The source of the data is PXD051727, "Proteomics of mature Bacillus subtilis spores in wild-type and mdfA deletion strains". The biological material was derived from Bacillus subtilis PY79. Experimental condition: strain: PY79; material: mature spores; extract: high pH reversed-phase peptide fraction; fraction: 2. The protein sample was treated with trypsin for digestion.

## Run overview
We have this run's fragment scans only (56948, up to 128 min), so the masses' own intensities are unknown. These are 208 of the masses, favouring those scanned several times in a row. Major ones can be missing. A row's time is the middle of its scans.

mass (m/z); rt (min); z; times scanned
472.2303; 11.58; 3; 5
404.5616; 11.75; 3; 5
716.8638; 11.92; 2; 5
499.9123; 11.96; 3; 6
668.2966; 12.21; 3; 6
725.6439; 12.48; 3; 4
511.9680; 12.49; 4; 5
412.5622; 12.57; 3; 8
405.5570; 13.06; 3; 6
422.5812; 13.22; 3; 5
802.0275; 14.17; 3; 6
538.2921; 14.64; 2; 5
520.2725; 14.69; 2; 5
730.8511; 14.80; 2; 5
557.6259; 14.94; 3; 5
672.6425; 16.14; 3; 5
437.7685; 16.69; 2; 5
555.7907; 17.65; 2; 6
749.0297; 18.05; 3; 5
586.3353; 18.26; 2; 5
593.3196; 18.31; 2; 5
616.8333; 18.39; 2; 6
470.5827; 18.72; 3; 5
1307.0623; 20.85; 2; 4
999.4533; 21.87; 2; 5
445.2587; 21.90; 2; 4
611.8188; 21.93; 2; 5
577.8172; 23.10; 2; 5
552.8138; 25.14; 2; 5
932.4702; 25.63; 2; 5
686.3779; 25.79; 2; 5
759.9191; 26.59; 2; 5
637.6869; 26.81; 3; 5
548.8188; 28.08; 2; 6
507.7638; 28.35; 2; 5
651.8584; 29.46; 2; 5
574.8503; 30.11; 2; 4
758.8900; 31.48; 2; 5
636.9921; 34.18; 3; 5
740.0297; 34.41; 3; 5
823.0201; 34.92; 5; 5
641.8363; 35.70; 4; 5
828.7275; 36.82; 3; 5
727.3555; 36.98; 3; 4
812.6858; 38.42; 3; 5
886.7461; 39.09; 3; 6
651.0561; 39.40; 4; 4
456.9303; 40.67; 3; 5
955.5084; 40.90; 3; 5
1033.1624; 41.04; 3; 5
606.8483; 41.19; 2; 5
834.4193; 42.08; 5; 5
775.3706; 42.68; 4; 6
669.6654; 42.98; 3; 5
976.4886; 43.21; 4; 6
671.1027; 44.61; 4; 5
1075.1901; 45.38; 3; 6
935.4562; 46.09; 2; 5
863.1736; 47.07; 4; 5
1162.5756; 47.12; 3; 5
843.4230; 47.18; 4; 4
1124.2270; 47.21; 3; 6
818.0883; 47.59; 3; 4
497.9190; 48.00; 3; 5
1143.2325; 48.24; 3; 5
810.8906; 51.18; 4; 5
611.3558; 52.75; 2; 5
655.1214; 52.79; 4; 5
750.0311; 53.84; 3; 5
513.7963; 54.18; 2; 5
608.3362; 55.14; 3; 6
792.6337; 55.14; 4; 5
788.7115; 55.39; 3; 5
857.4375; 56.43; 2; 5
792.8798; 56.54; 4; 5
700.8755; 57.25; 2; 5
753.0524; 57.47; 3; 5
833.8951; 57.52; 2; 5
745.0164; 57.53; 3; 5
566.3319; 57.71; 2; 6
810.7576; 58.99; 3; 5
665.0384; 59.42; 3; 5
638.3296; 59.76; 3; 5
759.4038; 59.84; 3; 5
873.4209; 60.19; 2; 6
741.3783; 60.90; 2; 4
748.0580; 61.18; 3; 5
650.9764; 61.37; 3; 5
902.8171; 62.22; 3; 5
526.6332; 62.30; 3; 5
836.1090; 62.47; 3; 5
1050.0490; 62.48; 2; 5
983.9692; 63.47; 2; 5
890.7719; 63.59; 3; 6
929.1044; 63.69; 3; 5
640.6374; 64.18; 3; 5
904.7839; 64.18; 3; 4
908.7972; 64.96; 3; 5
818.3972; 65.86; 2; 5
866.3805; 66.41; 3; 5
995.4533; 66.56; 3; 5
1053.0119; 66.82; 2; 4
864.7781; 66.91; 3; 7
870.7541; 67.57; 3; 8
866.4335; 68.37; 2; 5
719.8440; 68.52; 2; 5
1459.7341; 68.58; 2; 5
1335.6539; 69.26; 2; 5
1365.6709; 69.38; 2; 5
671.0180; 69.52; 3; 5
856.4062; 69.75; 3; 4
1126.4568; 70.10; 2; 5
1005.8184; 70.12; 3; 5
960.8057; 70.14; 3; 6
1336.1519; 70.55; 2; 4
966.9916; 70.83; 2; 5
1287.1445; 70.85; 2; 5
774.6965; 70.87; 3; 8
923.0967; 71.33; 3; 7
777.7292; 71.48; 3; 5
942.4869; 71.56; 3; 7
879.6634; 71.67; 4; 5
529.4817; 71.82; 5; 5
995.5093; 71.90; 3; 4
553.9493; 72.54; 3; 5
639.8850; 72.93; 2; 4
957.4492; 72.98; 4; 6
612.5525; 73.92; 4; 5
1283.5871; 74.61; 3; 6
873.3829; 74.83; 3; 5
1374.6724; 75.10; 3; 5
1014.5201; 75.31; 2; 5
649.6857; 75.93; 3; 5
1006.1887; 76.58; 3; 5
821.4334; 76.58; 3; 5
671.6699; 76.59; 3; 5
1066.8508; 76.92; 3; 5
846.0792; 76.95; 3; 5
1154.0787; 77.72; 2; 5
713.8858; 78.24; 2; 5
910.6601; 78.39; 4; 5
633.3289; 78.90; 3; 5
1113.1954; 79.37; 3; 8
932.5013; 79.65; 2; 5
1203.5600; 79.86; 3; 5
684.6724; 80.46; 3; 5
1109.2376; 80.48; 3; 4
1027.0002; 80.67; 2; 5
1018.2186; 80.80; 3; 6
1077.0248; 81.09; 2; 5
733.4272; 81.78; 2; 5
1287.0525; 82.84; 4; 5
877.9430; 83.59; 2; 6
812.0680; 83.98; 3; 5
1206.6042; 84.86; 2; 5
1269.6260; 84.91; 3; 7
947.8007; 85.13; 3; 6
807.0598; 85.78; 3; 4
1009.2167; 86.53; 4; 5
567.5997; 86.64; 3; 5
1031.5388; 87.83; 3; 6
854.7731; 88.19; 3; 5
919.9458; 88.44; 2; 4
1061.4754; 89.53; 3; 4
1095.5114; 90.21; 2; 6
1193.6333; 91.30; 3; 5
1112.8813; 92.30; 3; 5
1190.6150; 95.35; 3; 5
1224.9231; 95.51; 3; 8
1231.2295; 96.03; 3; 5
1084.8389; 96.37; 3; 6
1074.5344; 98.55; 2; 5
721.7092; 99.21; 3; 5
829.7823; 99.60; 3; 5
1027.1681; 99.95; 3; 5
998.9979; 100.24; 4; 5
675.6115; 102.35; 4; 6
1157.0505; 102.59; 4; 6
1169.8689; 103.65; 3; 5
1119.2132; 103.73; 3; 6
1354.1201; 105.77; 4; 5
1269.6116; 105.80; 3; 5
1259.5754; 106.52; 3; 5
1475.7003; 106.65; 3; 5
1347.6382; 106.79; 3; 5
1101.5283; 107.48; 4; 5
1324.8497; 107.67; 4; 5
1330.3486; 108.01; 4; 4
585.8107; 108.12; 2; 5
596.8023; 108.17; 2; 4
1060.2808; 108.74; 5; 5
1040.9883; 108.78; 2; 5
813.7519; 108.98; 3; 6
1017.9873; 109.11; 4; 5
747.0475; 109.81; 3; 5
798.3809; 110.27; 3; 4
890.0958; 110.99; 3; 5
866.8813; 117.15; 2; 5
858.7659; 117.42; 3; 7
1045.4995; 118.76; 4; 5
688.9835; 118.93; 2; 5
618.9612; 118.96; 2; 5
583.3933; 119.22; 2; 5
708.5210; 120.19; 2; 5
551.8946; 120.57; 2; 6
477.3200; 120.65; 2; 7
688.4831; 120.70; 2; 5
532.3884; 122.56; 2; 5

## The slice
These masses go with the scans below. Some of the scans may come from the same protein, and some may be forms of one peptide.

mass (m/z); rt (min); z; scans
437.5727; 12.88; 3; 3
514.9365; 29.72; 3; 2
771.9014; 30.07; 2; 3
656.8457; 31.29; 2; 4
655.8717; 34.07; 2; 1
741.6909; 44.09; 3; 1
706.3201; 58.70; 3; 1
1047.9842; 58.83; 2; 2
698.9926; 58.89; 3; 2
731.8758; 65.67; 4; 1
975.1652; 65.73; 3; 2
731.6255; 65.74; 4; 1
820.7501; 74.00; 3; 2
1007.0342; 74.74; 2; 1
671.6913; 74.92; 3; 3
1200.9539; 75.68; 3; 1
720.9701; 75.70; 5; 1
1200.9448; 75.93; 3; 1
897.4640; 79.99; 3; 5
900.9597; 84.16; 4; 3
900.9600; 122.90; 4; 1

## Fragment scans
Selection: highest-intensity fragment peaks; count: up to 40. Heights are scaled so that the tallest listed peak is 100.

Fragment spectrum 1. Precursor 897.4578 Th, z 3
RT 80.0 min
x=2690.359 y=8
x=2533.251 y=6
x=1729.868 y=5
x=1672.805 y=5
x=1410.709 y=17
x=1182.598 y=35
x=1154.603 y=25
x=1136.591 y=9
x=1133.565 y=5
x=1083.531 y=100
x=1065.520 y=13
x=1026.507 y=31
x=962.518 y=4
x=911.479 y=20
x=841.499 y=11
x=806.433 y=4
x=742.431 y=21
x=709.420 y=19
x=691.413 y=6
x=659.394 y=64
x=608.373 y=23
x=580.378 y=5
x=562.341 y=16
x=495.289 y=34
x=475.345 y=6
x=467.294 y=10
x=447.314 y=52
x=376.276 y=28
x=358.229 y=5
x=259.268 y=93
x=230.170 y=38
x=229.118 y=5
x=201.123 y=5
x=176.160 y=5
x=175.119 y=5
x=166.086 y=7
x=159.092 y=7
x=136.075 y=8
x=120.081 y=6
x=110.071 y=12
Assignments: y_1 +K(+229.16) (376.276) | y_2 +A (447.314) | y_3 +N(+0.98) (562.341) | y_4 +P (659.394) | y_5 +M(+15.99) (806.433) | b_2 +(+229.16)-AG (358.229) | b_3 +H (495.289) | b_4 +I (608.373) | b_5 +T (709.420) | b_7 +SD (911.479) | b_8 +D (1026.507) | b_9 +G (1083.531) | b_10 +V (1182.598) | b_12 +LD (1410.709) | b_14 +FD (1672.805) | y_5-CH4SO (742.431) | y_6-CH4SO (841.499) | b_5-H2O (691.413) | b_9-H2O (1065.520) | a_3 (467.294) | a_4 (580.378) | a_10 (1154.603) | LD-CO internal (201.123) | LD internal (229.118) | H immonium (110.071) | F immonium (120.081) | cleaved tag (230.170)
Assignment: (+229.16)-AGHITSDDGVLDFDIVM(+15.99)PN(+0.98)AK(+229.16)
Chance of being right: 99%
Protein: Organic hydroperoxide resistance protein OhrB (ohrB, P80242)

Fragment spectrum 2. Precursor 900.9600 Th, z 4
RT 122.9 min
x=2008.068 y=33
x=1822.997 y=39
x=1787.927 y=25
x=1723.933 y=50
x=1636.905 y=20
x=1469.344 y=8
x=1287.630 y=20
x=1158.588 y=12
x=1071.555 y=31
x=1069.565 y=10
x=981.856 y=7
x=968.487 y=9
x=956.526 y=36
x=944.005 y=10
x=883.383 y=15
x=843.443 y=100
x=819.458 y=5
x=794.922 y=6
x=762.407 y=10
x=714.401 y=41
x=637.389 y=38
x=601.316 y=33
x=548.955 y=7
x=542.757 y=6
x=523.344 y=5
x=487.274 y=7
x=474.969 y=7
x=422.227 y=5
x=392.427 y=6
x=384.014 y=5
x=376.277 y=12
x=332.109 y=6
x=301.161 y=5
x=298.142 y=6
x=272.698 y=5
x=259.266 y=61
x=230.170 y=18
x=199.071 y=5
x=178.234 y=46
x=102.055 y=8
Assignments: y_1 +K(+229.16) (376.277) | y_2 +F (523.344) | y_4 +GG (637.389) | y_7 +ESD (968.487) | y_12 (1787.927) | y_13(2+) +V (944.005) | b_2 +(+229.16)-EQ (487.274) | b_3 +N (601.316) | b_4 +I (714.401) | b_5 +E (843.443) | b_6 +I (956.526) | b_7 +D (1071.555) | b_8 +S (1158.588) | b_9 +E (1287.630) | y_11-CH4SO (1636.905) | y_12-CH4SO (1723.933) | y_13-CH4SO (1822.997) | y_15-CH4SO (2008.068) | DSE internal (332.109) | E immonium (102.055) | cleaved tag (230.170)
Assignment: (+229.16)-EQNIEIDSEIEGQVSLM(+15.99)K(+229.16)DESDGGFK(+229.16)
Chance of being right: 99%
Protein: Organic hydroperoxide resistance protein OhrB (ohrB, P80242)

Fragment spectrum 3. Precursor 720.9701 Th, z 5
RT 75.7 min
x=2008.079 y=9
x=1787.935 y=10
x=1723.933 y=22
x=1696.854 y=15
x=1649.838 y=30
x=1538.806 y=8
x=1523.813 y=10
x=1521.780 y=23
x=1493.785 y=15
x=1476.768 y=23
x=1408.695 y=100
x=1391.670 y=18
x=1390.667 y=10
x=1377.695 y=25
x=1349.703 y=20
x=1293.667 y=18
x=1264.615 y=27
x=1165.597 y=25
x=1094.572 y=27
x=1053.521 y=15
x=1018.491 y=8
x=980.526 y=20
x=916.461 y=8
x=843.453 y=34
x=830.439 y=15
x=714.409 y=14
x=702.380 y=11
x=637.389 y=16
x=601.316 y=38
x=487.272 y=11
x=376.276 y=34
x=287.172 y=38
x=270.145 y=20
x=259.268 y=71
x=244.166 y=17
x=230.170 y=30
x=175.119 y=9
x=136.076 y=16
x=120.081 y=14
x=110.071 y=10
The same neutral mass as scan 2, in a different charge state, but 47 min earlier. Recurring here: that scan's b_2, b_3, b_5, y_1, y_4 and y_12.
Assignments: y_1 +K(+229.16) (376.276) | y_4 +GGF (637.389) | y_12 (1787.935) | b_2 +(+229.16)-EQ (487.272) | b_3 +N (601.316) | b_5 +IE (843.453) | y_10-CH4SO (1523.813) | y_12-CH4SO (1723.933) | y_15-CH4SO (2008.079) | F immonium (120.081) | cleaved tag (230.170)
Assignment: (+229.16)-EQNIEIDSEIEGQVSLM(+15.99)K(+229.16)DESDGGFK(+229.16)
Chance of being right: 90%
Protein: Organic hydroperoxide resistance protein OhrB (ohrB, P80242)

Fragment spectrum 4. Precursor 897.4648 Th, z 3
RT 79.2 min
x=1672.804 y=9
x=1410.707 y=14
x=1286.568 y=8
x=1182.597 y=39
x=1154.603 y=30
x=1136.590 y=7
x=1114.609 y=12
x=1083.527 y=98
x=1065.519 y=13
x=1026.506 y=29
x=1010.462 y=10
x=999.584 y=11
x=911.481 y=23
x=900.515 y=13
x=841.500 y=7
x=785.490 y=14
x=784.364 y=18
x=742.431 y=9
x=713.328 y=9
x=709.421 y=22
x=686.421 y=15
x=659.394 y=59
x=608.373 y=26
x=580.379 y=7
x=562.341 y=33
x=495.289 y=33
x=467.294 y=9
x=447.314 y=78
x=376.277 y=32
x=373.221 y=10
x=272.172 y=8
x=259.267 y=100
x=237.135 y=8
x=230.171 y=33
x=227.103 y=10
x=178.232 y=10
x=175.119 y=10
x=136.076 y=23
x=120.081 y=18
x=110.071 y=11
Same precursor as scan 1. Recurring here: that scan's b_9, b_10, b_12, b_14, y_1, y_2, y_3 and y_4.
Assignments: y_1 +K(+229.16) (376.277) | y_2 +A (447.314) | y_3 +N(+0.98) (562.341) | y_4 +P (659.394) | b_3 +(+229.16)-AGH (495.289) | b_4 +I (608.373) | b_5 +T (709.421) | b_7 +SD (911.481) | b_8 +D (1026.506) | b_9 +G (1083.527) | b_10 +V (1182.597) | b_12 +LD (1410.707) | b_14 +FD (1672.804) | y_5-CH4SO (742.431) | y_6-CH4SO (841.500) | b_9-H2O (1065.519) | a_3 (467.294) | a_4 (580.379) | a_10 (1154.603) | H immonium (110.071) | F immonium (120.081) | cleaved tag (230.171)
Assignment: (+229.16)-AGHITSDDGVLDFDIVM(+15.99)PN(+0.98)AK(+229.16)
Chance of being right: 90%
Protein: Organic hydroperoxide resistance protein OhrB (ohrB, P80242)

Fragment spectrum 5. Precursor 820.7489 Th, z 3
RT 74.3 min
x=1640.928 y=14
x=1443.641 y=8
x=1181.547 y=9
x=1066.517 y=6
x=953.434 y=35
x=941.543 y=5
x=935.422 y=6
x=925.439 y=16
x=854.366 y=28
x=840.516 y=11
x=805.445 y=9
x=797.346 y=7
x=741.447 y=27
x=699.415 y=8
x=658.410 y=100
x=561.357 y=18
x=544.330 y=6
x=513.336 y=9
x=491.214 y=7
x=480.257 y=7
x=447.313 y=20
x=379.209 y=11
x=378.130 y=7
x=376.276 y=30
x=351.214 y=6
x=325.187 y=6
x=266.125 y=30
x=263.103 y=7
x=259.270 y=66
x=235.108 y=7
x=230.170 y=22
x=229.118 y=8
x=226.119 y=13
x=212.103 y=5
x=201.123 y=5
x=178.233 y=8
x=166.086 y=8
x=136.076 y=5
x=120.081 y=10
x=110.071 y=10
Assignments: y_1 +K(+229.16) (376.276) | y_2 +A (447.313) | y_3 +N (561.357) | y_4 +P (658.410) | y_5 +M(+15.99) (805.445) | b_3 +AGH (266.125) | b_4 +I (379.209) | b_5 +T (480.257) | b_8 +SDD (797.346) | b_9 +G (854.366) | b_10 +V (953.434) | b_11 +L (1066.517) | b_12 +D (1181.547) | b_14 +FD (1443.641) | y_3-NH3 (544.330) | y_5-CH4SO (741.447) | y_6-CH4SO (840.516) | b_10-H2O (935.422) | a_4 (351.214) | a_10 (925.439) | LD-CO internal (201.123) | PN internal (212.103) | LD internal (229.118) | DF-CO internal (235.108) | DF internal (263.103) | DFD internal (378.130) | LDFD internal (491.214) | H immonium (110.071) | F immonium (120.081) | cleaved tag (230.170)
Assignment: AGHITSDDGVLDFDIVM(+15.99)PNAK(+229.16)
Chance of being right: 99%
Protein: Organic hydroperoxide resistance protein OhrB (ohrB, P80242)

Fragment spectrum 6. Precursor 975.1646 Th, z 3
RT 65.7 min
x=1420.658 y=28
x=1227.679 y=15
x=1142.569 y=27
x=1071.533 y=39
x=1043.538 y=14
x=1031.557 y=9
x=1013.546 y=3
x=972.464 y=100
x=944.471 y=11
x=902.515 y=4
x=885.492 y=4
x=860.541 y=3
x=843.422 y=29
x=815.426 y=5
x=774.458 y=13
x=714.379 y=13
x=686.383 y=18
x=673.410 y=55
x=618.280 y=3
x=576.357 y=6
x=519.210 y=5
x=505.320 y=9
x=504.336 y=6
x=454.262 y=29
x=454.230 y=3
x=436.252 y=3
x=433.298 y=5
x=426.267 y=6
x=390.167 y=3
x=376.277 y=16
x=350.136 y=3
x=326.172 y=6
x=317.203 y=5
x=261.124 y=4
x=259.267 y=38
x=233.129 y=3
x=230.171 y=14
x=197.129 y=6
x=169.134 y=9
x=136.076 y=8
Assignments: y_1 +K(+229.16) (376.277) | y_2 +E (505.320) | y_3 +A (576.357) | y_4 +P (673.410) | y_5 +T (774.458) | y_6 +Q (902.515) | y_7 +E (1031.557) | y_9 +PV (1227.679) | b_1 +(+229.16)-S (317.203) | b_2 +H (454.262) | b_4 +PY (714.379) | b_5 +E (843.422) | b_6 +E (972.464) | b_7 +V (1071.533) | b_8 +A (1142.569) | b_10 +YD (1420.658) | y_6-NH3 (885.492) | y_7-H2O (1013.546) | b_2-H2O (436.252) | a_2 (426.267) | a_4 (686.383) | a_5 (815.426) | a_6 (944.471) | a_7 (1043.538) | PV-CO internal (169.134) | PV internal (197.129) | PY-CO internal (233.129) | PY internal (261.124) | PVE internal (326.172) | AYD internal (350.136) | PYE internal (390.167) | PVEQ internal (454.230) | PYEE internal (519.210) | PYEEV internal (618.280) | Y immonium (136.076) | cleaved tag (230.171)
Assignment: (+229.16)-SHPYEEVAYDIYPVEQTPAEK(+229.16)
Chance of being right: 99%
Protein: GTP cyclohydrolase 1 type 2 homolog (yqfO, P54472)

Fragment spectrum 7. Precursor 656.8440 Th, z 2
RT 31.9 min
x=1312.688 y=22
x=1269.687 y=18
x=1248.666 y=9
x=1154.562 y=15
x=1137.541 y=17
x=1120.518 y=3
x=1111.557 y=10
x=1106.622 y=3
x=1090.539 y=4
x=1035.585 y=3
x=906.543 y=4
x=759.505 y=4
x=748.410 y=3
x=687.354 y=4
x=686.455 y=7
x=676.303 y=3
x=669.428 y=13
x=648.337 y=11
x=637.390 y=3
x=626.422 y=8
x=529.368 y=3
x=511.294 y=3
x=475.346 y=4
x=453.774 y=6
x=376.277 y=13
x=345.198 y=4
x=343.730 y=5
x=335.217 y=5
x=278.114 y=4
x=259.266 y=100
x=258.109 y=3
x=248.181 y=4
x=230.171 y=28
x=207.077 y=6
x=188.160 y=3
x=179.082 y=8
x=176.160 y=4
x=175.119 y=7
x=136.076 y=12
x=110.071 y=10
Assignments: y_1 +K(+229.16) (376.277) | y_4 +GGF (637.390) | b_1 +(+229.16)-D (345.198) | b_4 +ESD (676.303) | parent-NH3(2+) (648.337) | cleaved tag (230.171)
Assignment: (+229.16)-DESDGGFK(+229.16)
Chance of being right: 90%
Protein: Organic hydroperoxide resistance protein OhrB (ohrB, P80242)

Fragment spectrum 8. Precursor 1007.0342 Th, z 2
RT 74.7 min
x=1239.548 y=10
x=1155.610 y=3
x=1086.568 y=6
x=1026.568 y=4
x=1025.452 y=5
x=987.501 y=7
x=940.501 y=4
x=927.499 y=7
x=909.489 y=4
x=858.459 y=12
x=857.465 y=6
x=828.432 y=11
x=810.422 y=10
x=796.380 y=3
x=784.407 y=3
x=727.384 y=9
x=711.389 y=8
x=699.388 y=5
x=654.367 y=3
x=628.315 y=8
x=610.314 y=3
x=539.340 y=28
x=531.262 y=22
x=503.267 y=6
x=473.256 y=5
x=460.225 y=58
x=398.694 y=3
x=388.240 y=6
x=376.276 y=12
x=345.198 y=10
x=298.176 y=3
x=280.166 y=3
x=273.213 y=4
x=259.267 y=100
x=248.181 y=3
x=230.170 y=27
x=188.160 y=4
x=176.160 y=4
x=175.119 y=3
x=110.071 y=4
Assignments: y_1 +K(+229.16) (376.276) | y_2 +Y (539.340) | y_3 +D (654.367) | y_4 +G (711.389) | y_5 +F (858.459) | y_6 +E (987.501) | y_7 +V (1086.568) | b_1 +(+229.16)-D (345.198) | b_2 +D (460.225) | b_3 +A (531.262) | b_4 +P (628.315) | b_5 +V (727.384) | b_6 +T (828.432) | b_7 +V (927.499) | b_8 +V (1026.568) | b_9 +E (1155.610) | b_6-H2O (810.422) | b_7-H2O (909.489) | a_3 (503.267) | a_5 (699.388) | PVT-H2O internal (280.166) | PVT internal (298.176) | cleaved tag (230.170)
Assignment: (+229.16)-DDAPVTVVEFGDYK(+229.16)
Chance of being right: 99%
Protein: Disulfide bond formation protein D (bdbD, O32218)

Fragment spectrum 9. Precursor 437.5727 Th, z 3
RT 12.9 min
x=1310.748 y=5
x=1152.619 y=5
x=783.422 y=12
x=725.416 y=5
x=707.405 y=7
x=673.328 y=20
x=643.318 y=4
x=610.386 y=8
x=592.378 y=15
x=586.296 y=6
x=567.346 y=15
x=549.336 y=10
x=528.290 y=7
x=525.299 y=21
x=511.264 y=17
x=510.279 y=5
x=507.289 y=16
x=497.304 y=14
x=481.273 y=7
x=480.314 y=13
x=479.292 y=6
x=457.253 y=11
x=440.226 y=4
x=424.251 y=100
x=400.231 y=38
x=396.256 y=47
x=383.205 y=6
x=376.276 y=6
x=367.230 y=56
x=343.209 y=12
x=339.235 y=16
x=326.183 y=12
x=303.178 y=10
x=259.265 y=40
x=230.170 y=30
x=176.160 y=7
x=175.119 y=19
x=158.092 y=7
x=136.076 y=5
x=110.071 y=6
Assignments: y_1 +R (175.119) | y_3 +AG (303.178) | y_4 +P (400.231) | y_5 +Q (528.290) | y_6 +D (643.318) | b_1 +(+229.16)-H (367.230) | b_2 +I (480.314) | b_3 +S (567.346) | b_5 +TD (783.422) | y_1-NH3 (158.092) | y_4-NH3 (383.205) | y_5-NH3 (511.264) | b_3-H2O (549.336) | a_1 (339.235) | H immonium (110.071) | cleaved tag (230.170)
Assignment: (+229.16)-HISTDQPAGR
Chance of being right: 99%
Protein: GTP cyclohydrolase 1 type 2 homolog (yqfO, P54472)

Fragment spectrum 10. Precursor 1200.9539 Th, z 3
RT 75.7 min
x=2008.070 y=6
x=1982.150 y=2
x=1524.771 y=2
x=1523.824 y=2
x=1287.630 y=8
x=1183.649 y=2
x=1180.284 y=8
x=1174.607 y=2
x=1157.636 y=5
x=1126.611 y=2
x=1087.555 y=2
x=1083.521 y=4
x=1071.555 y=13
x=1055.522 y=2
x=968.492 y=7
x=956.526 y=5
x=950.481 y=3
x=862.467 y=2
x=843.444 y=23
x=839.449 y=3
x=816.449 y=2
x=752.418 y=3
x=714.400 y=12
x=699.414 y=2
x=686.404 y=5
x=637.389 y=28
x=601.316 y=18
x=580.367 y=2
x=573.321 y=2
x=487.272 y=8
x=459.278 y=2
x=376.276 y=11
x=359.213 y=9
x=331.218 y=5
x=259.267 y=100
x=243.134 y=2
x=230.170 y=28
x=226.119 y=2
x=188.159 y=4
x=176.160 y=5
Same neutral mass as scan 3, at another charge and at about the same time. Shared peaks include scan 3's b_2, b_3, b_5, y_1 and y_4.
Assignments: y_1 +K(+229.16) (376.276) | y_3 +GF (580.367) | y_4 +G (637.389) | y_5 +D (752.418) | y_6 +S (839.449) | y_7 +E (968.492) | y_8 +D (1083.521) | b_1 +(+229.16)-E (359.213) | b_2 +Q (487.272) | b_3 +N (601.316) | b_4 +I (714.400) | b_5 +E (843.444) | b_6 +I (956.526) | b_7 +D (1071.555) | b_9 +SE (1287.630) | y_7-H2O (950.481) | y_10-CH4SO (1523.824) | y_15-CH4SO (2008.070) | a_1 (331.218) | a_2 (459.278) | a_3 (573.321) | a_4 (686.404) | IE internal (243.134) | cleaved tag (230.170)
Assignment: (+229.16)-EQNIEIDSEIEGQVSLM(+15.99)K(+229.16)DESDGGFK(+229.16)
Chance of being right: 90%
Protein: Organic hydroperoxide resistance protein OhrB (ohrB, P80242)

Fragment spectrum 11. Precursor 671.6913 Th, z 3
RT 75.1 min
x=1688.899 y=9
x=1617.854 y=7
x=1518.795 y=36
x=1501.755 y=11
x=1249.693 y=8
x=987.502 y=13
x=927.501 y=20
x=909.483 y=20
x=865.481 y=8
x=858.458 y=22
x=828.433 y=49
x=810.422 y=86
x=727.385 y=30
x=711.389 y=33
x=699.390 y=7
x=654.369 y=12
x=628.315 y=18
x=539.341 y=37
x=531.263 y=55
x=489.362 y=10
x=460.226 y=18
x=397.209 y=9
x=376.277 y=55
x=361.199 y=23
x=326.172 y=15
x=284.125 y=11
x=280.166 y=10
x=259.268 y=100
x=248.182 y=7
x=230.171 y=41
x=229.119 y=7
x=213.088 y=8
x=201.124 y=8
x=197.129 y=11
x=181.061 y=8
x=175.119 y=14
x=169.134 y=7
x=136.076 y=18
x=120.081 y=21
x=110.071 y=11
The same neutral mass as scan 8, in a different charge state and at about the same time. Shared peaks include that scan's b_6, b_7, y_1, y_2, y_3, y_4, y_5 and y_6.
Assignments: y_1 +K(+229.16) (376.277) | y_2 +Y (539.341) | y_3 +D (654.369) | y_4 +G (711.389) | y_5 +F (858.458) | y_6 +E (987.502) | b_2 +(+229.16)-DD (460.226) | b_3 +A (531.263) | b_4 +P (628.315) | b_5 +V (727.385) | b_6 +T (828.433) | b_7 +V (927.501) | b_6-H2O (810.422) | b_7-H2O (909.483) | a_5 (699.390) | PV-CO internal (169.134) | PV internal (197.129) | VT internal (201.124) | VE internal (229.119) | DAP internal (284.125) | F immonium (120.081) | Y immonium (136.076) | cleaved tag (230.171)
Assignment: (+229.16)-DDAPVTVVEFGDYK(+229.16)
Chance of being right: 99%
Protein: Disulfide bond formation protein D (bdbD, O32218)

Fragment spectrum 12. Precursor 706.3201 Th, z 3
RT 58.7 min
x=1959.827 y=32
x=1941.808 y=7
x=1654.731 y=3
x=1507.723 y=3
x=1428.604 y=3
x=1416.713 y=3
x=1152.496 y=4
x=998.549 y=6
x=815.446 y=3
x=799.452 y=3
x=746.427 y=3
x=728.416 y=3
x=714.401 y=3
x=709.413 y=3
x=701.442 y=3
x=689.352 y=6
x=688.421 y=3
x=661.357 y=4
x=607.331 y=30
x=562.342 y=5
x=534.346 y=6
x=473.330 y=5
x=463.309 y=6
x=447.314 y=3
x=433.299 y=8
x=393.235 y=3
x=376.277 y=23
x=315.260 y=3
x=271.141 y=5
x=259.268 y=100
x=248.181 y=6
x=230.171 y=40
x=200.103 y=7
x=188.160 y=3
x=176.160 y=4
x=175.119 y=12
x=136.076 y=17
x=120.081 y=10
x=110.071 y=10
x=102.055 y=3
Assignments: y_1 +R (175.119) | y_9 (1152.496) | y_11 +FE (1428.604) | b_4 (689.352) | a_1 (315.260) | a_4 (661.357) | E immonium (102.055) | F immonium (120.081) | Y immonium (136.076) | cleaved tag (230.171)
Assignment: (+229.16)-LC(+57.02)GEFEEQSTYSPYR + a sodium ion in place of a proton (+21.982 Da) (site open)
Chance of being right: 20%
Next best: (+229.16)-IC(+57.02)GEFEEQSTYSPYR and a sodium ion in place of a proton (+21.982 Da), position not fixed by the fragments, probability 20%
Protein: UPF0223 protein YktA (yktA, Q45497), if the peptide is right

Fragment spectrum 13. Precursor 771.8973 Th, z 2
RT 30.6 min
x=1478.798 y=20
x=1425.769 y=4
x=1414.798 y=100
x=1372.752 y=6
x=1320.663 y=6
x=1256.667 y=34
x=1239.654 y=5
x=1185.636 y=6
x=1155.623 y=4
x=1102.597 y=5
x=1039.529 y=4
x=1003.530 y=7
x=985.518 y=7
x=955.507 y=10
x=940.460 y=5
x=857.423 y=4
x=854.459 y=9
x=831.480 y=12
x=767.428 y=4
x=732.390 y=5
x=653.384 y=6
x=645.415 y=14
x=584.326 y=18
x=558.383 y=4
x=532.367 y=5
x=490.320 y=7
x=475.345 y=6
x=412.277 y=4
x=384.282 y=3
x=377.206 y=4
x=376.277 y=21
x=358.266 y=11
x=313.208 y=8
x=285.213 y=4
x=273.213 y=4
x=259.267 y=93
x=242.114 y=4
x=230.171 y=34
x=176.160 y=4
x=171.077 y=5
Assignments: y_1 +K(+229.16) (376.277) | y_2 +V (475.345) | b_1 +(+229.16)-M(+15.99) (377.206) | y_1-H2O (358.266) | y_3-CH4SO (558.383) | y_4-CH4SO (645.415) | y_6-CH4SO (831.480) | y_8-CH4SO (1003.530) | y_9-CH4SO (1102.597) | b_2-CH4SO (412.277) | b_4-CH4SO (584.326) | b_7-CH4SO (857.423) | cleaved tag (230.171)
Assignment: (+229.16)-M(+15.99)VGDADSM(+15.99)VK(+229.16)
Chance of being right: 90%
Protein: GTP cyclohydrolase 1 type 2 homolog (yqfO, P54472)

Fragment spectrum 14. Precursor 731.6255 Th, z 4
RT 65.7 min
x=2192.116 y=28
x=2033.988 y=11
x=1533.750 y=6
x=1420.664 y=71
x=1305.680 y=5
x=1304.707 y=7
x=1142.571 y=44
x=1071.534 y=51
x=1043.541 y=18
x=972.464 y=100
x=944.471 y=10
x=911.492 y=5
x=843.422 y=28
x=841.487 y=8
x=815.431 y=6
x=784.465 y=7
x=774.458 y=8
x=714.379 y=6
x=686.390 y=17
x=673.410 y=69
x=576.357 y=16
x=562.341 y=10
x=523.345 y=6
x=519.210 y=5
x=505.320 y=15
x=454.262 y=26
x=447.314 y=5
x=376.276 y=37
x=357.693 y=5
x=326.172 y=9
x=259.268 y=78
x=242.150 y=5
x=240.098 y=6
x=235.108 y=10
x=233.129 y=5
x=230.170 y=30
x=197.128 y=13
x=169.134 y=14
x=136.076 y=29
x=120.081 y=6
Same neutral mass as scan 6, in a different charge state and at about the same time. Recurring here: that scan's b_7, b_8, b_10, y_1, y_2, y_3, y_4 and y_5.
Assignments: y_1 +K(+229.16) (376.276) | y_2 +E (505.320) | y_3 +A (576.357) | y_4 +P (673.410) | y_5 +T (774.458) | b_2 +(+229.16)-SH (454.262) | b_4 +PY (714.379) | b_4(2+) (357.693) | b_5 +E (843.422) | b_6 +E (972.464) | b_7 +V (1071.534) | b_8 +A (1142.571) | b_10 +YD (1420.664) | b_11 +I (1533.750) | y_17-H2O (2192.116) | a_5 (815.431) | a_6 (944.471) | a_7 (1043.541) | PV-CO internal (169.134) | PV internal (197.128) | AY internal (235.108) | PVE internal (326.172) | PYEE internal (519.210) | Y immonium (136.076) | cleaved tag (230.170)
Assignment: (+229.16)-SHPYEEVAYDIYPVEQTPAEK(+229.16)
Chance of being right: 99%
Protein: GTP cyclohydrolase 1 type 2 homolog (yqfO, P54472)

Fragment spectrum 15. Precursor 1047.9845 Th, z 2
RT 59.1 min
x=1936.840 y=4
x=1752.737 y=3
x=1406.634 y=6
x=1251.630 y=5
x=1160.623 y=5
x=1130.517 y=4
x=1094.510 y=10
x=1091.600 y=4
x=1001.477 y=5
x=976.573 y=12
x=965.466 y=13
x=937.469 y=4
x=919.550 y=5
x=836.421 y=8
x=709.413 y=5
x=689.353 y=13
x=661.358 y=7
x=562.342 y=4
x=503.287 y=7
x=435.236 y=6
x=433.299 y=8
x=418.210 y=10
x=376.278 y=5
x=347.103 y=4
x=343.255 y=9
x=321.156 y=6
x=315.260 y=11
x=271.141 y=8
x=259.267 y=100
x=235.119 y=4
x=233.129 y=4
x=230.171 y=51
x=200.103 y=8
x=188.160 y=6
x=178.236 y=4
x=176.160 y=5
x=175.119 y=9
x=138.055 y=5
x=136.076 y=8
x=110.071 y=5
Assignments: y_1 +R (175.119) | y_3 +PY (435.236) | y_8 (1001.477) | y_9 +E (1130.517) | y_11 +FE (1406.634) | y_14 +C(+57.02)GE (1752.737) | b_1 +(+229.16)-L (343.255) | b_2 +C(+57.02) (503.287) | b_4 +GE (689.353) | b_5 +F (836.421) | b_6 +E (965.466) | b_7 +E (1094.510) | y_2-NH3 (321.156) | y_3-NH3 (418.210) | a_1 (315.260) | a_4 (661.358) | a_6 (937.469) | C(+57.02)GE internal (347.103) | Y immonium (136.076) | cleaved tag (230.171)
Assignment: (+229.16)-LC(+57.02)GEFEEQSTYSPYR
Chance of being right: 50%
Next best: (+229.16)-IC(+57.02)GEFEEQSTYSPYR, probability 50%
Protein: UPF0223 protein YktA (yktA, Q45497)

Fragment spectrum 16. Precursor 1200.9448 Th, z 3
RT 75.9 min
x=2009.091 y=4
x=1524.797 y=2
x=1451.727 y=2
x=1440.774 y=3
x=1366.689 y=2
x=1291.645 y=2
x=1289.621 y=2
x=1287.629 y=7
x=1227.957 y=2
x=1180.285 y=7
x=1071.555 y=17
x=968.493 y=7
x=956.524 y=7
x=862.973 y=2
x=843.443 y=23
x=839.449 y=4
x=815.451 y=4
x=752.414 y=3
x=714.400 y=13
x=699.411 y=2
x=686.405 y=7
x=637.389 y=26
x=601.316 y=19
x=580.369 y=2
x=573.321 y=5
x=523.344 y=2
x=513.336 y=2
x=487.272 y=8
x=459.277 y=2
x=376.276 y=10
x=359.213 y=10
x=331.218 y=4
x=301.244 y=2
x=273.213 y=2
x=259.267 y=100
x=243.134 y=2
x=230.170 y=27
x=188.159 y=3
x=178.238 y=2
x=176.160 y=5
Same neutral mass as scan 3, in a different charge state and at about the same time. Shared peaks include that scan's b_2, b_3, b_5, y_1 and y_4.
Assignments: y_1 +K(+229.16) (376.276) | y_2 +F (523.344) | y_3 +G (580.369) | y_4 +G (637.389) | y_5 +D (752.414) | y_6 +S (839.449) | y_7 +E (968.493) | y_9 +K(+229.16)D (1440.774) | b_1 +(+229.16)-E (359.213) | b_2 +Q (487.272) | b_3 +N (601.316) | b_4 +I (714.400) | b_5 +E (843.443) | b_6 +I (956.524) | b_7 +D (1071.555) | b_9 +SE (1287.629) | a_1 (331.218) | a_2 (459.277) | a_3 (573.321) | a_4 (686.405) | a_5 (815.451) | IE internal (243.134) | cleaved tag (230.170)
Assignment: (+229.16)-EQNIEIDSEIEGQVSLM(+15.99)K(+229.16)DESDGGFK(+229.16)
Chance of being right: 99%
Protein: Organic hydroperoxide resistance protein OhrB (ohrB, P80242)

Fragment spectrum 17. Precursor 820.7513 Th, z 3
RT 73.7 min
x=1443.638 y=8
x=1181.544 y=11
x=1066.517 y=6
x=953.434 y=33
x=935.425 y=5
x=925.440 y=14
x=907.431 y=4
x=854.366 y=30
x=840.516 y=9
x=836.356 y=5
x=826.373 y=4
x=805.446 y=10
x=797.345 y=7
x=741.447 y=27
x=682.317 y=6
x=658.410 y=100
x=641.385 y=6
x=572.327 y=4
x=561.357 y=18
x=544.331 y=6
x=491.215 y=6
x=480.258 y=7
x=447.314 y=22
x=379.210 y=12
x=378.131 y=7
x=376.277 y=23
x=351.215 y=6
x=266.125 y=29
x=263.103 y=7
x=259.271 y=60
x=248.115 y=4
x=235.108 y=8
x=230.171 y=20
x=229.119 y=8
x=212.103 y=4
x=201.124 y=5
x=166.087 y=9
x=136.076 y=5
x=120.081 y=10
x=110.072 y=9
Same precursor as scan 5. Shared peaks include scan 5's b_11, b_12, b_14, y_1, y_2, y_3, y_4 and y_5.
Assignments: y_1 +K(+229.16) (376.277) | y_2 +A (447.314) | y_3 +N (561.357) | y_4 +P (658.410) | y_5 +M(+15.99) (805.446) | b_3 +AGH (266.125) | b_4 +I (379.210) | b_5 +T (480.258) | b_7 +SD (682.317) | b_8 +D (797.345) | b_9 +G (854.366) | b_10 +V (953.434) | b_11 +L (1066.517) | b_12 +D (1181.544) | b_14 +FD (1443.638) | y_3-NH3 (544.331) | y_4-NH3 (641.385) | y_5-CH4SO (741.447) | y_6-CH4SO (840.516) | b_3-H2O (248.115) | b_9-H2O (836.356) | b_10-H2O (935.425) | a_4 (351.215) | a_9 (826.373) | a_10 (925.440) | LD-CO internal (201.124) | PN internal (212.103) | LD internal (229.119) | DF-CO internal (235.108) | DF internal (263.103) | DFD internal (378.131) | LDFD internal (491.215) | H immonium (110.072) | F immonium (120.081) | cleaved tag (230.171)
Assignment: AGHITSDDGVLDFDIVM(+15.99)PNAK(+229.16)
Chance of being right: 99%
Protein: Organic hydroperoxide resistance protein OhrB (ohrB, P80242)

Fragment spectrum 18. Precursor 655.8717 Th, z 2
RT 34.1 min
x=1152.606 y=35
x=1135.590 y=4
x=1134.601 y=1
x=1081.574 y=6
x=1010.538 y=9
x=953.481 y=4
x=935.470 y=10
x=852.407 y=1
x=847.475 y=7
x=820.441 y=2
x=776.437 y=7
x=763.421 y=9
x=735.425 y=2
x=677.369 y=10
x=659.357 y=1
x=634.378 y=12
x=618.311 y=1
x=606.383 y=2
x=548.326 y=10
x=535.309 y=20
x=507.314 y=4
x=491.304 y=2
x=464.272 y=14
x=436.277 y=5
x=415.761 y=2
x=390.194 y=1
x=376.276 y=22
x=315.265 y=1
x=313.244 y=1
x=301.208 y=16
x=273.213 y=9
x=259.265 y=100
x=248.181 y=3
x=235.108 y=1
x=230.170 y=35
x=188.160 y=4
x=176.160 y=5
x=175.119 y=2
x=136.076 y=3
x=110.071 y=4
Assignments: y_1 +K(+229.16) (376.276) | y_2 +D (491.304) | y_3 +G (548.326) | y_4 +E (677.369) | y_5 +V (776.437) | y_6 +A (847.475) | y_7 +Y (1010.538) | b_1 +(+229.16)-A (301.208) | b_2 +Y (464.272) | b_3 +A (535.309) | b_4 +V (634.378) | b_5 +E (763.421) | b_6 +G (820.441) | b_7 +D (935.470) | y_4-H2O (659.357) | a_1 (273.213) | a_2 (436.277) | a_3 (507.314) | a_4 (606.383) | a_5 (735.425) | YA internal (235.108) | Y immonium (136.076) | cleaved tag (230.170)
Assignment: (+229.16)-AYAVEGDK(+229.16)
Chance of being right: 99%
Protein: GTP cyclohydrolase 1 type 2 homolog (yqfO, P54472)

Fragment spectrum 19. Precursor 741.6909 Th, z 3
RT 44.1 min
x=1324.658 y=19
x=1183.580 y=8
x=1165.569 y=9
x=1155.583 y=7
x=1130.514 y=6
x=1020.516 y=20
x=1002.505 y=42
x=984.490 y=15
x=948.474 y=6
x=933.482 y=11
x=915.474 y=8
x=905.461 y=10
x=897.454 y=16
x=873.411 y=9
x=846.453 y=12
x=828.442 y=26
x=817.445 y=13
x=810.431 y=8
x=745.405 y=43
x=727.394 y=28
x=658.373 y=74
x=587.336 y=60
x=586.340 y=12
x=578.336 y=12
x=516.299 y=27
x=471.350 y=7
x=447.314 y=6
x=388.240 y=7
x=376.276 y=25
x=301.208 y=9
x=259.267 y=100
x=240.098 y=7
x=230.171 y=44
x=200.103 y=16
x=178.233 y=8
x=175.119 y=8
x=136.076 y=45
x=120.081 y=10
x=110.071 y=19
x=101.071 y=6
Assignments: y_1 +R (175.119) | y_7 (873.411) | y_9 +EQ (1130.514) | b_2 +K(+229.16)L (471.350) | b_5 +C(+57.02)GE (817.445) | Q immonium (101.071) | F immonium (120.081) | Y immonium (136.076) | cleaved tag (230.171)
Assignment: K(+229.16)LC(+57.02)GEFEEQSTYSPYR
Chance of being right: 35%
Next best: K(+229.16)IC(+57.02)GEFEEQSTYSPYR, probability 35%; (+229.16)-KLC(+57.02)GEFEEQSTYSPYR, probability 5%
Protein: UPF0223 protein YktA (yktA, Q45497), if the peptide is right

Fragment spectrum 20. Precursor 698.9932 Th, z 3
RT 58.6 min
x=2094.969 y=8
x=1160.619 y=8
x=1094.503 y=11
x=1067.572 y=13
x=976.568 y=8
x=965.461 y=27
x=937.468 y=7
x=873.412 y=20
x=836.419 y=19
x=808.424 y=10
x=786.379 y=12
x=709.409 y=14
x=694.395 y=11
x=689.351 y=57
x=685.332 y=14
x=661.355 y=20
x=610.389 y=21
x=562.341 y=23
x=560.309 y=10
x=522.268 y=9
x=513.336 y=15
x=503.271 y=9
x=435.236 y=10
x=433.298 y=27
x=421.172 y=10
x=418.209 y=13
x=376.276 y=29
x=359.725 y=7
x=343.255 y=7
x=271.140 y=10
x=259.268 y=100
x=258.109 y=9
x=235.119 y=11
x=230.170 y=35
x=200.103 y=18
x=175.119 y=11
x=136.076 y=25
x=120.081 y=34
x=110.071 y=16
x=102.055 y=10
Assignments: y_1 +R (175.119) | y_3 +PY (435.236) | y_4 +S (522.268) | y_5 +Y (685.332) | y_6 +T (786.379) | y_7 +S (873.412) | b_1 +(+229.16)-L (343.255) | b_3 +C(+57.02)G (560.309) | b_4 +E (689.351) | b_5 +F (836.419) | b_6 +E (965.461) | b_7 +E (1094.503) | y_3-NH3 (418.209) | a_4 (661.355) | a_5 (808.424) | a_6 (937.468) | parent (2094.969) | E immonium (102.055) | F immonium (120.081) | Y immonium (136.076) | cleaved tag (230.170)
Assignment: (+229.16)-LC(+57.02)GEFEEQSTYSPYR
Chance of being right: 50%
Next best: (+229.16)-IC(+57.02)GEFEEQSTYSPYR, probability 50%
Protein: UPF0223 protein YktA (yktA, Q45497)

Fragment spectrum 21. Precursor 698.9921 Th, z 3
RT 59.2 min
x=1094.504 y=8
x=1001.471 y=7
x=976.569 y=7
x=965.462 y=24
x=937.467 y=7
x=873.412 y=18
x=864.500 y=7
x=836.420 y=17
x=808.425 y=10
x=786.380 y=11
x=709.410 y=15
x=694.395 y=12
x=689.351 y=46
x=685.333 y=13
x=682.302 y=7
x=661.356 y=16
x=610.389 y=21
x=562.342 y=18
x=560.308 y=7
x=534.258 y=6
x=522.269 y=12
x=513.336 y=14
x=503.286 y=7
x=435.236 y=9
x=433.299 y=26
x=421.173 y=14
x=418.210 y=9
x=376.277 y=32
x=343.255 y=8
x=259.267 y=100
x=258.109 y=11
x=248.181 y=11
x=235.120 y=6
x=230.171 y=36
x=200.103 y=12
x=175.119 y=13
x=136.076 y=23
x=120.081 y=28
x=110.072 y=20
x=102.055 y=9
Assignments: y_1 +R (175.119) | y_3 +PY (435.236) | y_4 +S (522.269) | y_5 +Y (685.333) | y_6 +T (786.380) | y_7 +S (873.412) | y_8 +Q (1001.471) | b_1 +(+229.16)-L (343.255) | b_2 +C(+57.02) (503.286) | b_3 +G (560.308) | b_4 +E (689.351) | b_5 +F (836.420) | b_6 +E (965.462) | b_7 +E (1094.504) | y_3-NH3 (418.210) | a_4 (661.356) | a_5 (808.425) | a_6 (937.467) | E immonium (102.055) | F immonium (120.081) | Y immonium (136.076) | cleaved tag (230.171)
Assignment: (+229.16)-LC(+57.02)GEFEEQSTYSPYR
Chance of being right: 50%
Next best: (+229.16)-IC(+57.02)GEFEEQSTYSPYR, probability 50%
Protein: UPF0223 protein YktA (yktA, Q45497)

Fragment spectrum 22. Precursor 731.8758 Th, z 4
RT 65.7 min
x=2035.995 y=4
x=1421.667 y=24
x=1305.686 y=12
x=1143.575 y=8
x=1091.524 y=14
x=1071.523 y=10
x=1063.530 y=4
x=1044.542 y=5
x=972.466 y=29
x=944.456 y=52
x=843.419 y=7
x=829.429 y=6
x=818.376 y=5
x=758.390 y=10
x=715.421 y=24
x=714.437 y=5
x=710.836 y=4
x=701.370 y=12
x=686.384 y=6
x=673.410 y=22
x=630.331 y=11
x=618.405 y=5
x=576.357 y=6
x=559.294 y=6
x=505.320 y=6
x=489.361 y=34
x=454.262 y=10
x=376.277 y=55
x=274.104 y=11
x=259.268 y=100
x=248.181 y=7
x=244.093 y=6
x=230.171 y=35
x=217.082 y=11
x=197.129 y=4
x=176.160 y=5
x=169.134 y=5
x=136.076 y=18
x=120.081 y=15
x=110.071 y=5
Assignments: y_1 +K(+229.16) (376.277) | y_2 +E (505.320) | y_3 +A (576.357) | y_4 +P (673.410) | b_2 +(+229.16)-SH (454.262) | b_5 +PYE (843.419) | b_6 +E (972.466) | b_10(2+) (710.836) | H immonium (110.071) | Y immonium (136.076) | cleaved tag (230.171)
Assignment: (+229.16)-SHPYEEVAYDIYPVEQTPAEK(+229.16) with an M+1 precursor
Chance of being right: 90%
Protein: GTP cyclohydrolase 1 type 2 homolog (yqfO, P54472)

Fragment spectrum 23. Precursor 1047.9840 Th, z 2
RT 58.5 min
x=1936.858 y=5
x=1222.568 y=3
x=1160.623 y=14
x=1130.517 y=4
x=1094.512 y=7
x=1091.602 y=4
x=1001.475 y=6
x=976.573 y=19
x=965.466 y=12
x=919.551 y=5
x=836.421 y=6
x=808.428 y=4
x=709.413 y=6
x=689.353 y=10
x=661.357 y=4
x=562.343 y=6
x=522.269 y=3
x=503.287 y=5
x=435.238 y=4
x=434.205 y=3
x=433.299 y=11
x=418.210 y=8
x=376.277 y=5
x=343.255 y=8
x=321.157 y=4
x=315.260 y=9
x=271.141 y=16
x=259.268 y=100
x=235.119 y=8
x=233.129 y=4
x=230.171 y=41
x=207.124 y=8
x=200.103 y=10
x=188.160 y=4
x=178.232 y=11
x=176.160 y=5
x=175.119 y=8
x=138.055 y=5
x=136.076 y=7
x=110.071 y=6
Assignments: y_1 +R (175.119) | y_3 +PY (435.238) | y_4 +S (522.269) | y_8 (1001.475) | y_9 +E (1130.517) | b_1 +(+229.16)-L (343.255) | b_2 +C(+57.02) (503.287) | b_4 +GE (689.353) | b_5 +F (836.421) | b_6 +E (965.466) | b_7 +E (1094.512) | b_8 +Q (1222.568) | y_2-NH3 (321.157) | y_3-NH3 (418.210) | a_1 (315.260) | a_4 (661.357) | a_5 (808.428) | Y immonium (136.076) | cleaved tag (230.171)
Assignment: (+229.16)-LC(+57.02)GEFEEQSTYSPYR
Chance of being right: 50%
Next best: (+229.16)-IC(+57.02)GEFEEQSTYSPYR, probability 50%
Protein: UPF0223 protein YktA (yktA, Q45497)

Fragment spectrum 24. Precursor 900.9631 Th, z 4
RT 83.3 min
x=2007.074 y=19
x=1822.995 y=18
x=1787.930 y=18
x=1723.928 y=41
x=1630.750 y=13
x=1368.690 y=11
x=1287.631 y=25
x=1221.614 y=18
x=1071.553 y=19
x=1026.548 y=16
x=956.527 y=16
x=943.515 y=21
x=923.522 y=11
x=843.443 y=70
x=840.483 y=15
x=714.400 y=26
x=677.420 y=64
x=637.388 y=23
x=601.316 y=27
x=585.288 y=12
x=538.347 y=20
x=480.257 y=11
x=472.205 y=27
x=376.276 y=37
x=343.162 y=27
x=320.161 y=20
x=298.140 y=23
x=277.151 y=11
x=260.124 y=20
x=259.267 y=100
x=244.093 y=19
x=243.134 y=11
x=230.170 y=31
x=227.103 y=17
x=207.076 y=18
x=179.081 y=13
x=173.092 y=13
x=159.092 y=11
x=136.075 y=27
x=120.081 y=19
Same neutral mass as scan 3, in a different charge state, but 8 min later. Shared peaks include that scan's b_3, b_5, y_1, y_4 and y_12.
Assignments: y_1 +K(+229.16) (376.276) | y_4 +GGF (637.388) | y_12 (1787.930) | b_3 +(+229.16)-EQN (601.316) | b_4 +I (714.400) | b_5 +E (843.443) | b_6 +I (956.527) | b_7 +D (1071.553) | b_9 +SE (1287.631) | y_12-CH4SO (1723.928) | y_13-CH4SO (1822.995) | F immonium (120.081) | cleaved tag (230.170)
Assignment: (+229.16)-EQNIEIDSEIEGQVSLM(+15.99)K(+229.16)DESDGGFK(+229.16)
Chance of being right: 90%
Protein: Organic hydroperoxide resistance protein OhrB (ohrB, P80242)

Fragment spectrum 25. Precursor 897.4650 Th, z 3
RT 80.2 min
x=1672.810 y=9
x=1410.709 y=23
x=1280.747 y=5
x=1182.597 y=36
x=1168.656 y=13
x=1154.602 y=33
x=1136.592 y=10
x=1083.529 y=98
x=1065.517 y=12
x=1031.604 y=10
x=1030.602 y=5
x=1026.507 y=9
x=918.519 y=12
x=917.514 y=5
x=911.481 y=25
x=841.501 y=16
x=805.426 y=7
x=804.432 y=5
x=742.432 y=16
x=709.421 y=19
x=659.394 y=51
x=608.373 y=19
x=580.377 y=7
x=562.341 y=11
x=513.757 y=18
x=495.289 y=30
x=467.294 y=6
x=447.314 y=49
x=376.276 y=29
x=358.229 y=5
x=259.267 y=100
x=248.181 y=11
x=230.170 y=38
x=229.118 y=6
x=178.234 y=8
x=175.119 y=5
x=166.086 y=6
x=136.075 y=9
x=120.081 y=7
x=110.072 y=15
The same precursor as scan 4. Recurring here: scan 4's b_9, b_10, b_12, b_14, y_1, y_2, y_3 and y_4.
Assignments: y_1 +K(+229.16) (376.276) | y_2 +A (447.314) | y_3 +N(+0.98) (562.341) | y_4 +P (659.394) | y_12(2+) (804.432) | b_2 +(+229.16)-AG (358.229) | b_3 +H (495.289) | b_4 +I (608.373) | b_5 +T (709.421) | b_7 +SD (911.481) | b_8 +D (1026.507) | b_8(2+) (513.757) | b_9 +G (1083.529) | b_10 +V (1182.597) | b_12 +LD (1410.709) | b_14 +FD (1672.810) | y_5-CH4SO (742.432) | y_6-CH4SO (841.501) | b_9-H2O (1065.517) | a_3 (467.294) | a_4 (580.377) | a_10 (1154.602) | LD internal (229.118) | H immonium (110.072) | F immonium (120.081) | cleaved tag (230.170)
Assignment: (+229.16)-AGHITSDDGVLDFDIVM(+15.99)PN(+0.98)AK(+229.16)
Chance of being right: 99%
Protein: Organic hydroperoxide resistance protein OhrB (ohrB, P80242)

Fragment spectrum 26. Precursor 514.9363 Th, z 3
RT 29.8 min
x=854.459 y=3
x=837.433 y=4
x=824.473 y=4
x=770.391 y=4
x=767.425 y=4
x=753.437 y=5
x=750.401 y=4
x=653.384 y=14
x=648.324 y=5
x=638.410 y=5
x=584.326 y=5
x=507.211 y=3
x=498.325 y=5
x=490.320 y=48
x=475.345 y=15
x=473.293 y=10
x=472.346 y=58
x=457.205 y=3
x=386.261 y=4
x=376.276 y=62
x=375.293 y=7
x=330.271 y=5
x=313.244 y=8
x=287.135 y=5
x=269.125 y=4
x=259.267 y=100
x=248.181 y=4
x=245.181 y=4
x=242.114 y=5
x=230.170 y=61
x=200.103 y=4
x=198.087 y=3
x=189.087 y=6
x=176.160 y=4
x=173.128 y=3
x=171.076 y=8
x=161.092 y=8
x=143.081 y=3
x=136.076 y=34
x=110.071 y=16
Assignments: y_1 +K(+229.16) (376.276) | y_2 +V (475.345) | b_4 (648.324) | b_4-CH4SO (584.326) | b_6-CH4SO (770.391) | cleaved tag (230.170)
Assignment: (+229.16)-M(+15.99)VGDADSM(+15.99)VK(+229.16)
Chance of being right: 90%
Protein: GTP cyclohydrolase 1 type 2 homolog (yqfO, P54472)

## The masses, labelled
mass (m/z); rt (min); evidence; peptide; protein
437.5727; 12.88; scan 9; (+229.16)-HISTDQPAGR; yqfO
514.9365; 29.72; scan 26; (+229.16)-M(+15.99)VGDADSM(+15.99)VK(+229.16); yqfO
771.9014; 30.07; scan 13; (+229.16)-M(+15.99)VGDADSM(+15.99)VK(+229.16); yqfO
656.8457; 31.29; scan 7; (+229.16)-DESDGGFK(+229.16); ohrB
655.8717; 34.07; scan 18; (+229.16)-AYAVEGDK(+229.16); yqfO
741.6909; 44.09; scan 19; K(+229.16)LC(+57.02)GEFEEQSTYSPYR (only a guess); yktA, if the peptide is right
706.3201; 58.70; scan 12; (+229.16)-LC(+57.02)GEFEEQSTYSPYR and a sodium ion in place of a proton (+21.982 Da), position not fixed by the fragments (only a guess); yktA, if the peptide is right
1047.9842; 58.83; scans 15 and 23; (+229.16)-LC(+57.02)GEFEEQSTYSPYR (I or L uncertain); yktA
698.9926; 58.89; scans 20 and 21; (+229.16)-LC(+57.02)GEFEEQSTYSPYR (I or L uncertain); yktA
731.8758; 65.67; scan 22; (+229.16)-SHPYEEVAYDIYPVEQTPAEK(+229.16) with an M+1 precursor; yqfO
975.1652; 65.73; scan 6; (+229.16)-SHPYEEVAYDIYPVEQTPAEK(+229.16); yqfO
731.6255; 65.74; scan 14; (+229.16)-SHPYEEVAYDIYPVEQTPAEK(+229.16); yqfO
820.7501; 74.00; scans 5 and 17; AGHITSDDGVLDFDIVM(+15.99)PNAK(+229.16); ohrB
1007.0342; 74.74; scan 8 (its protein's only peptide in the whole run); (+229.16)-DDAPVTVVEFGDYK(+229.16); bdbD (rests on one peptide)
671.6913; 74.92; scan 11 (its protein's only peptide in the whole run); (+229.16)-DDAPVTVVEFGDYK(+229.16); bdbD (rests on one peptide)
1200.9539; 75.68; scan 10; (+229.16)-EQNIEIDSEIEGQVSLM(+15.99)K(+229.16)DESDGGFK(+229.16); ohrB
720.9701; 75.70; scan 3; (+229.16)-EQNIEIDSEIEGQVSLM(+15.99)K(+229.16)DESDGGFK(+229.16); ohrB
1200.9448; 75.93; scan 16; (+229.16)-EQNIEIDSEIEGQVSLM(+15.99)K(+229.16)DESDGGFK(+229.16); ohrB
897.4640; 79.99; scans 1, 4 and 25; (+229.16)-AGHITSDDGVLDFDIVM(+15.99)PN(+0.98)AK(+229.16); ohrB
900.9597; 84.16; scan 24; (+229.16)-EQNIEIDSEIEGQVSLM(+15.99)K(+229.16)DESDGGFK(+229.16); ohrB
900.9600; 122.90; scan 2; (+229.16)-EQNIEIDSEIEGQVSLM(+15.99)K(+229.16)DESDGGFK(+229.16); ohrB

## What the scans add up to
- Scans 1, 2, 3, 4, 5, 7, 10, 16, 17, 24 and 25: 3 peptides of Organic hydroperoxide resistance protein OhrB (ohrB, P80242). These scans cover residues 15-35 and 66-91 of its 136 residues.
- Scans 6, 9, 13, 14, 18, 22 and 26: 4 peptides of GTP cyclohydrolase 1 type 2 homolog (yqfO, P54472). These scans cover residues 21-28, 78-87, 223-243 and 275-284 of its 373 residues.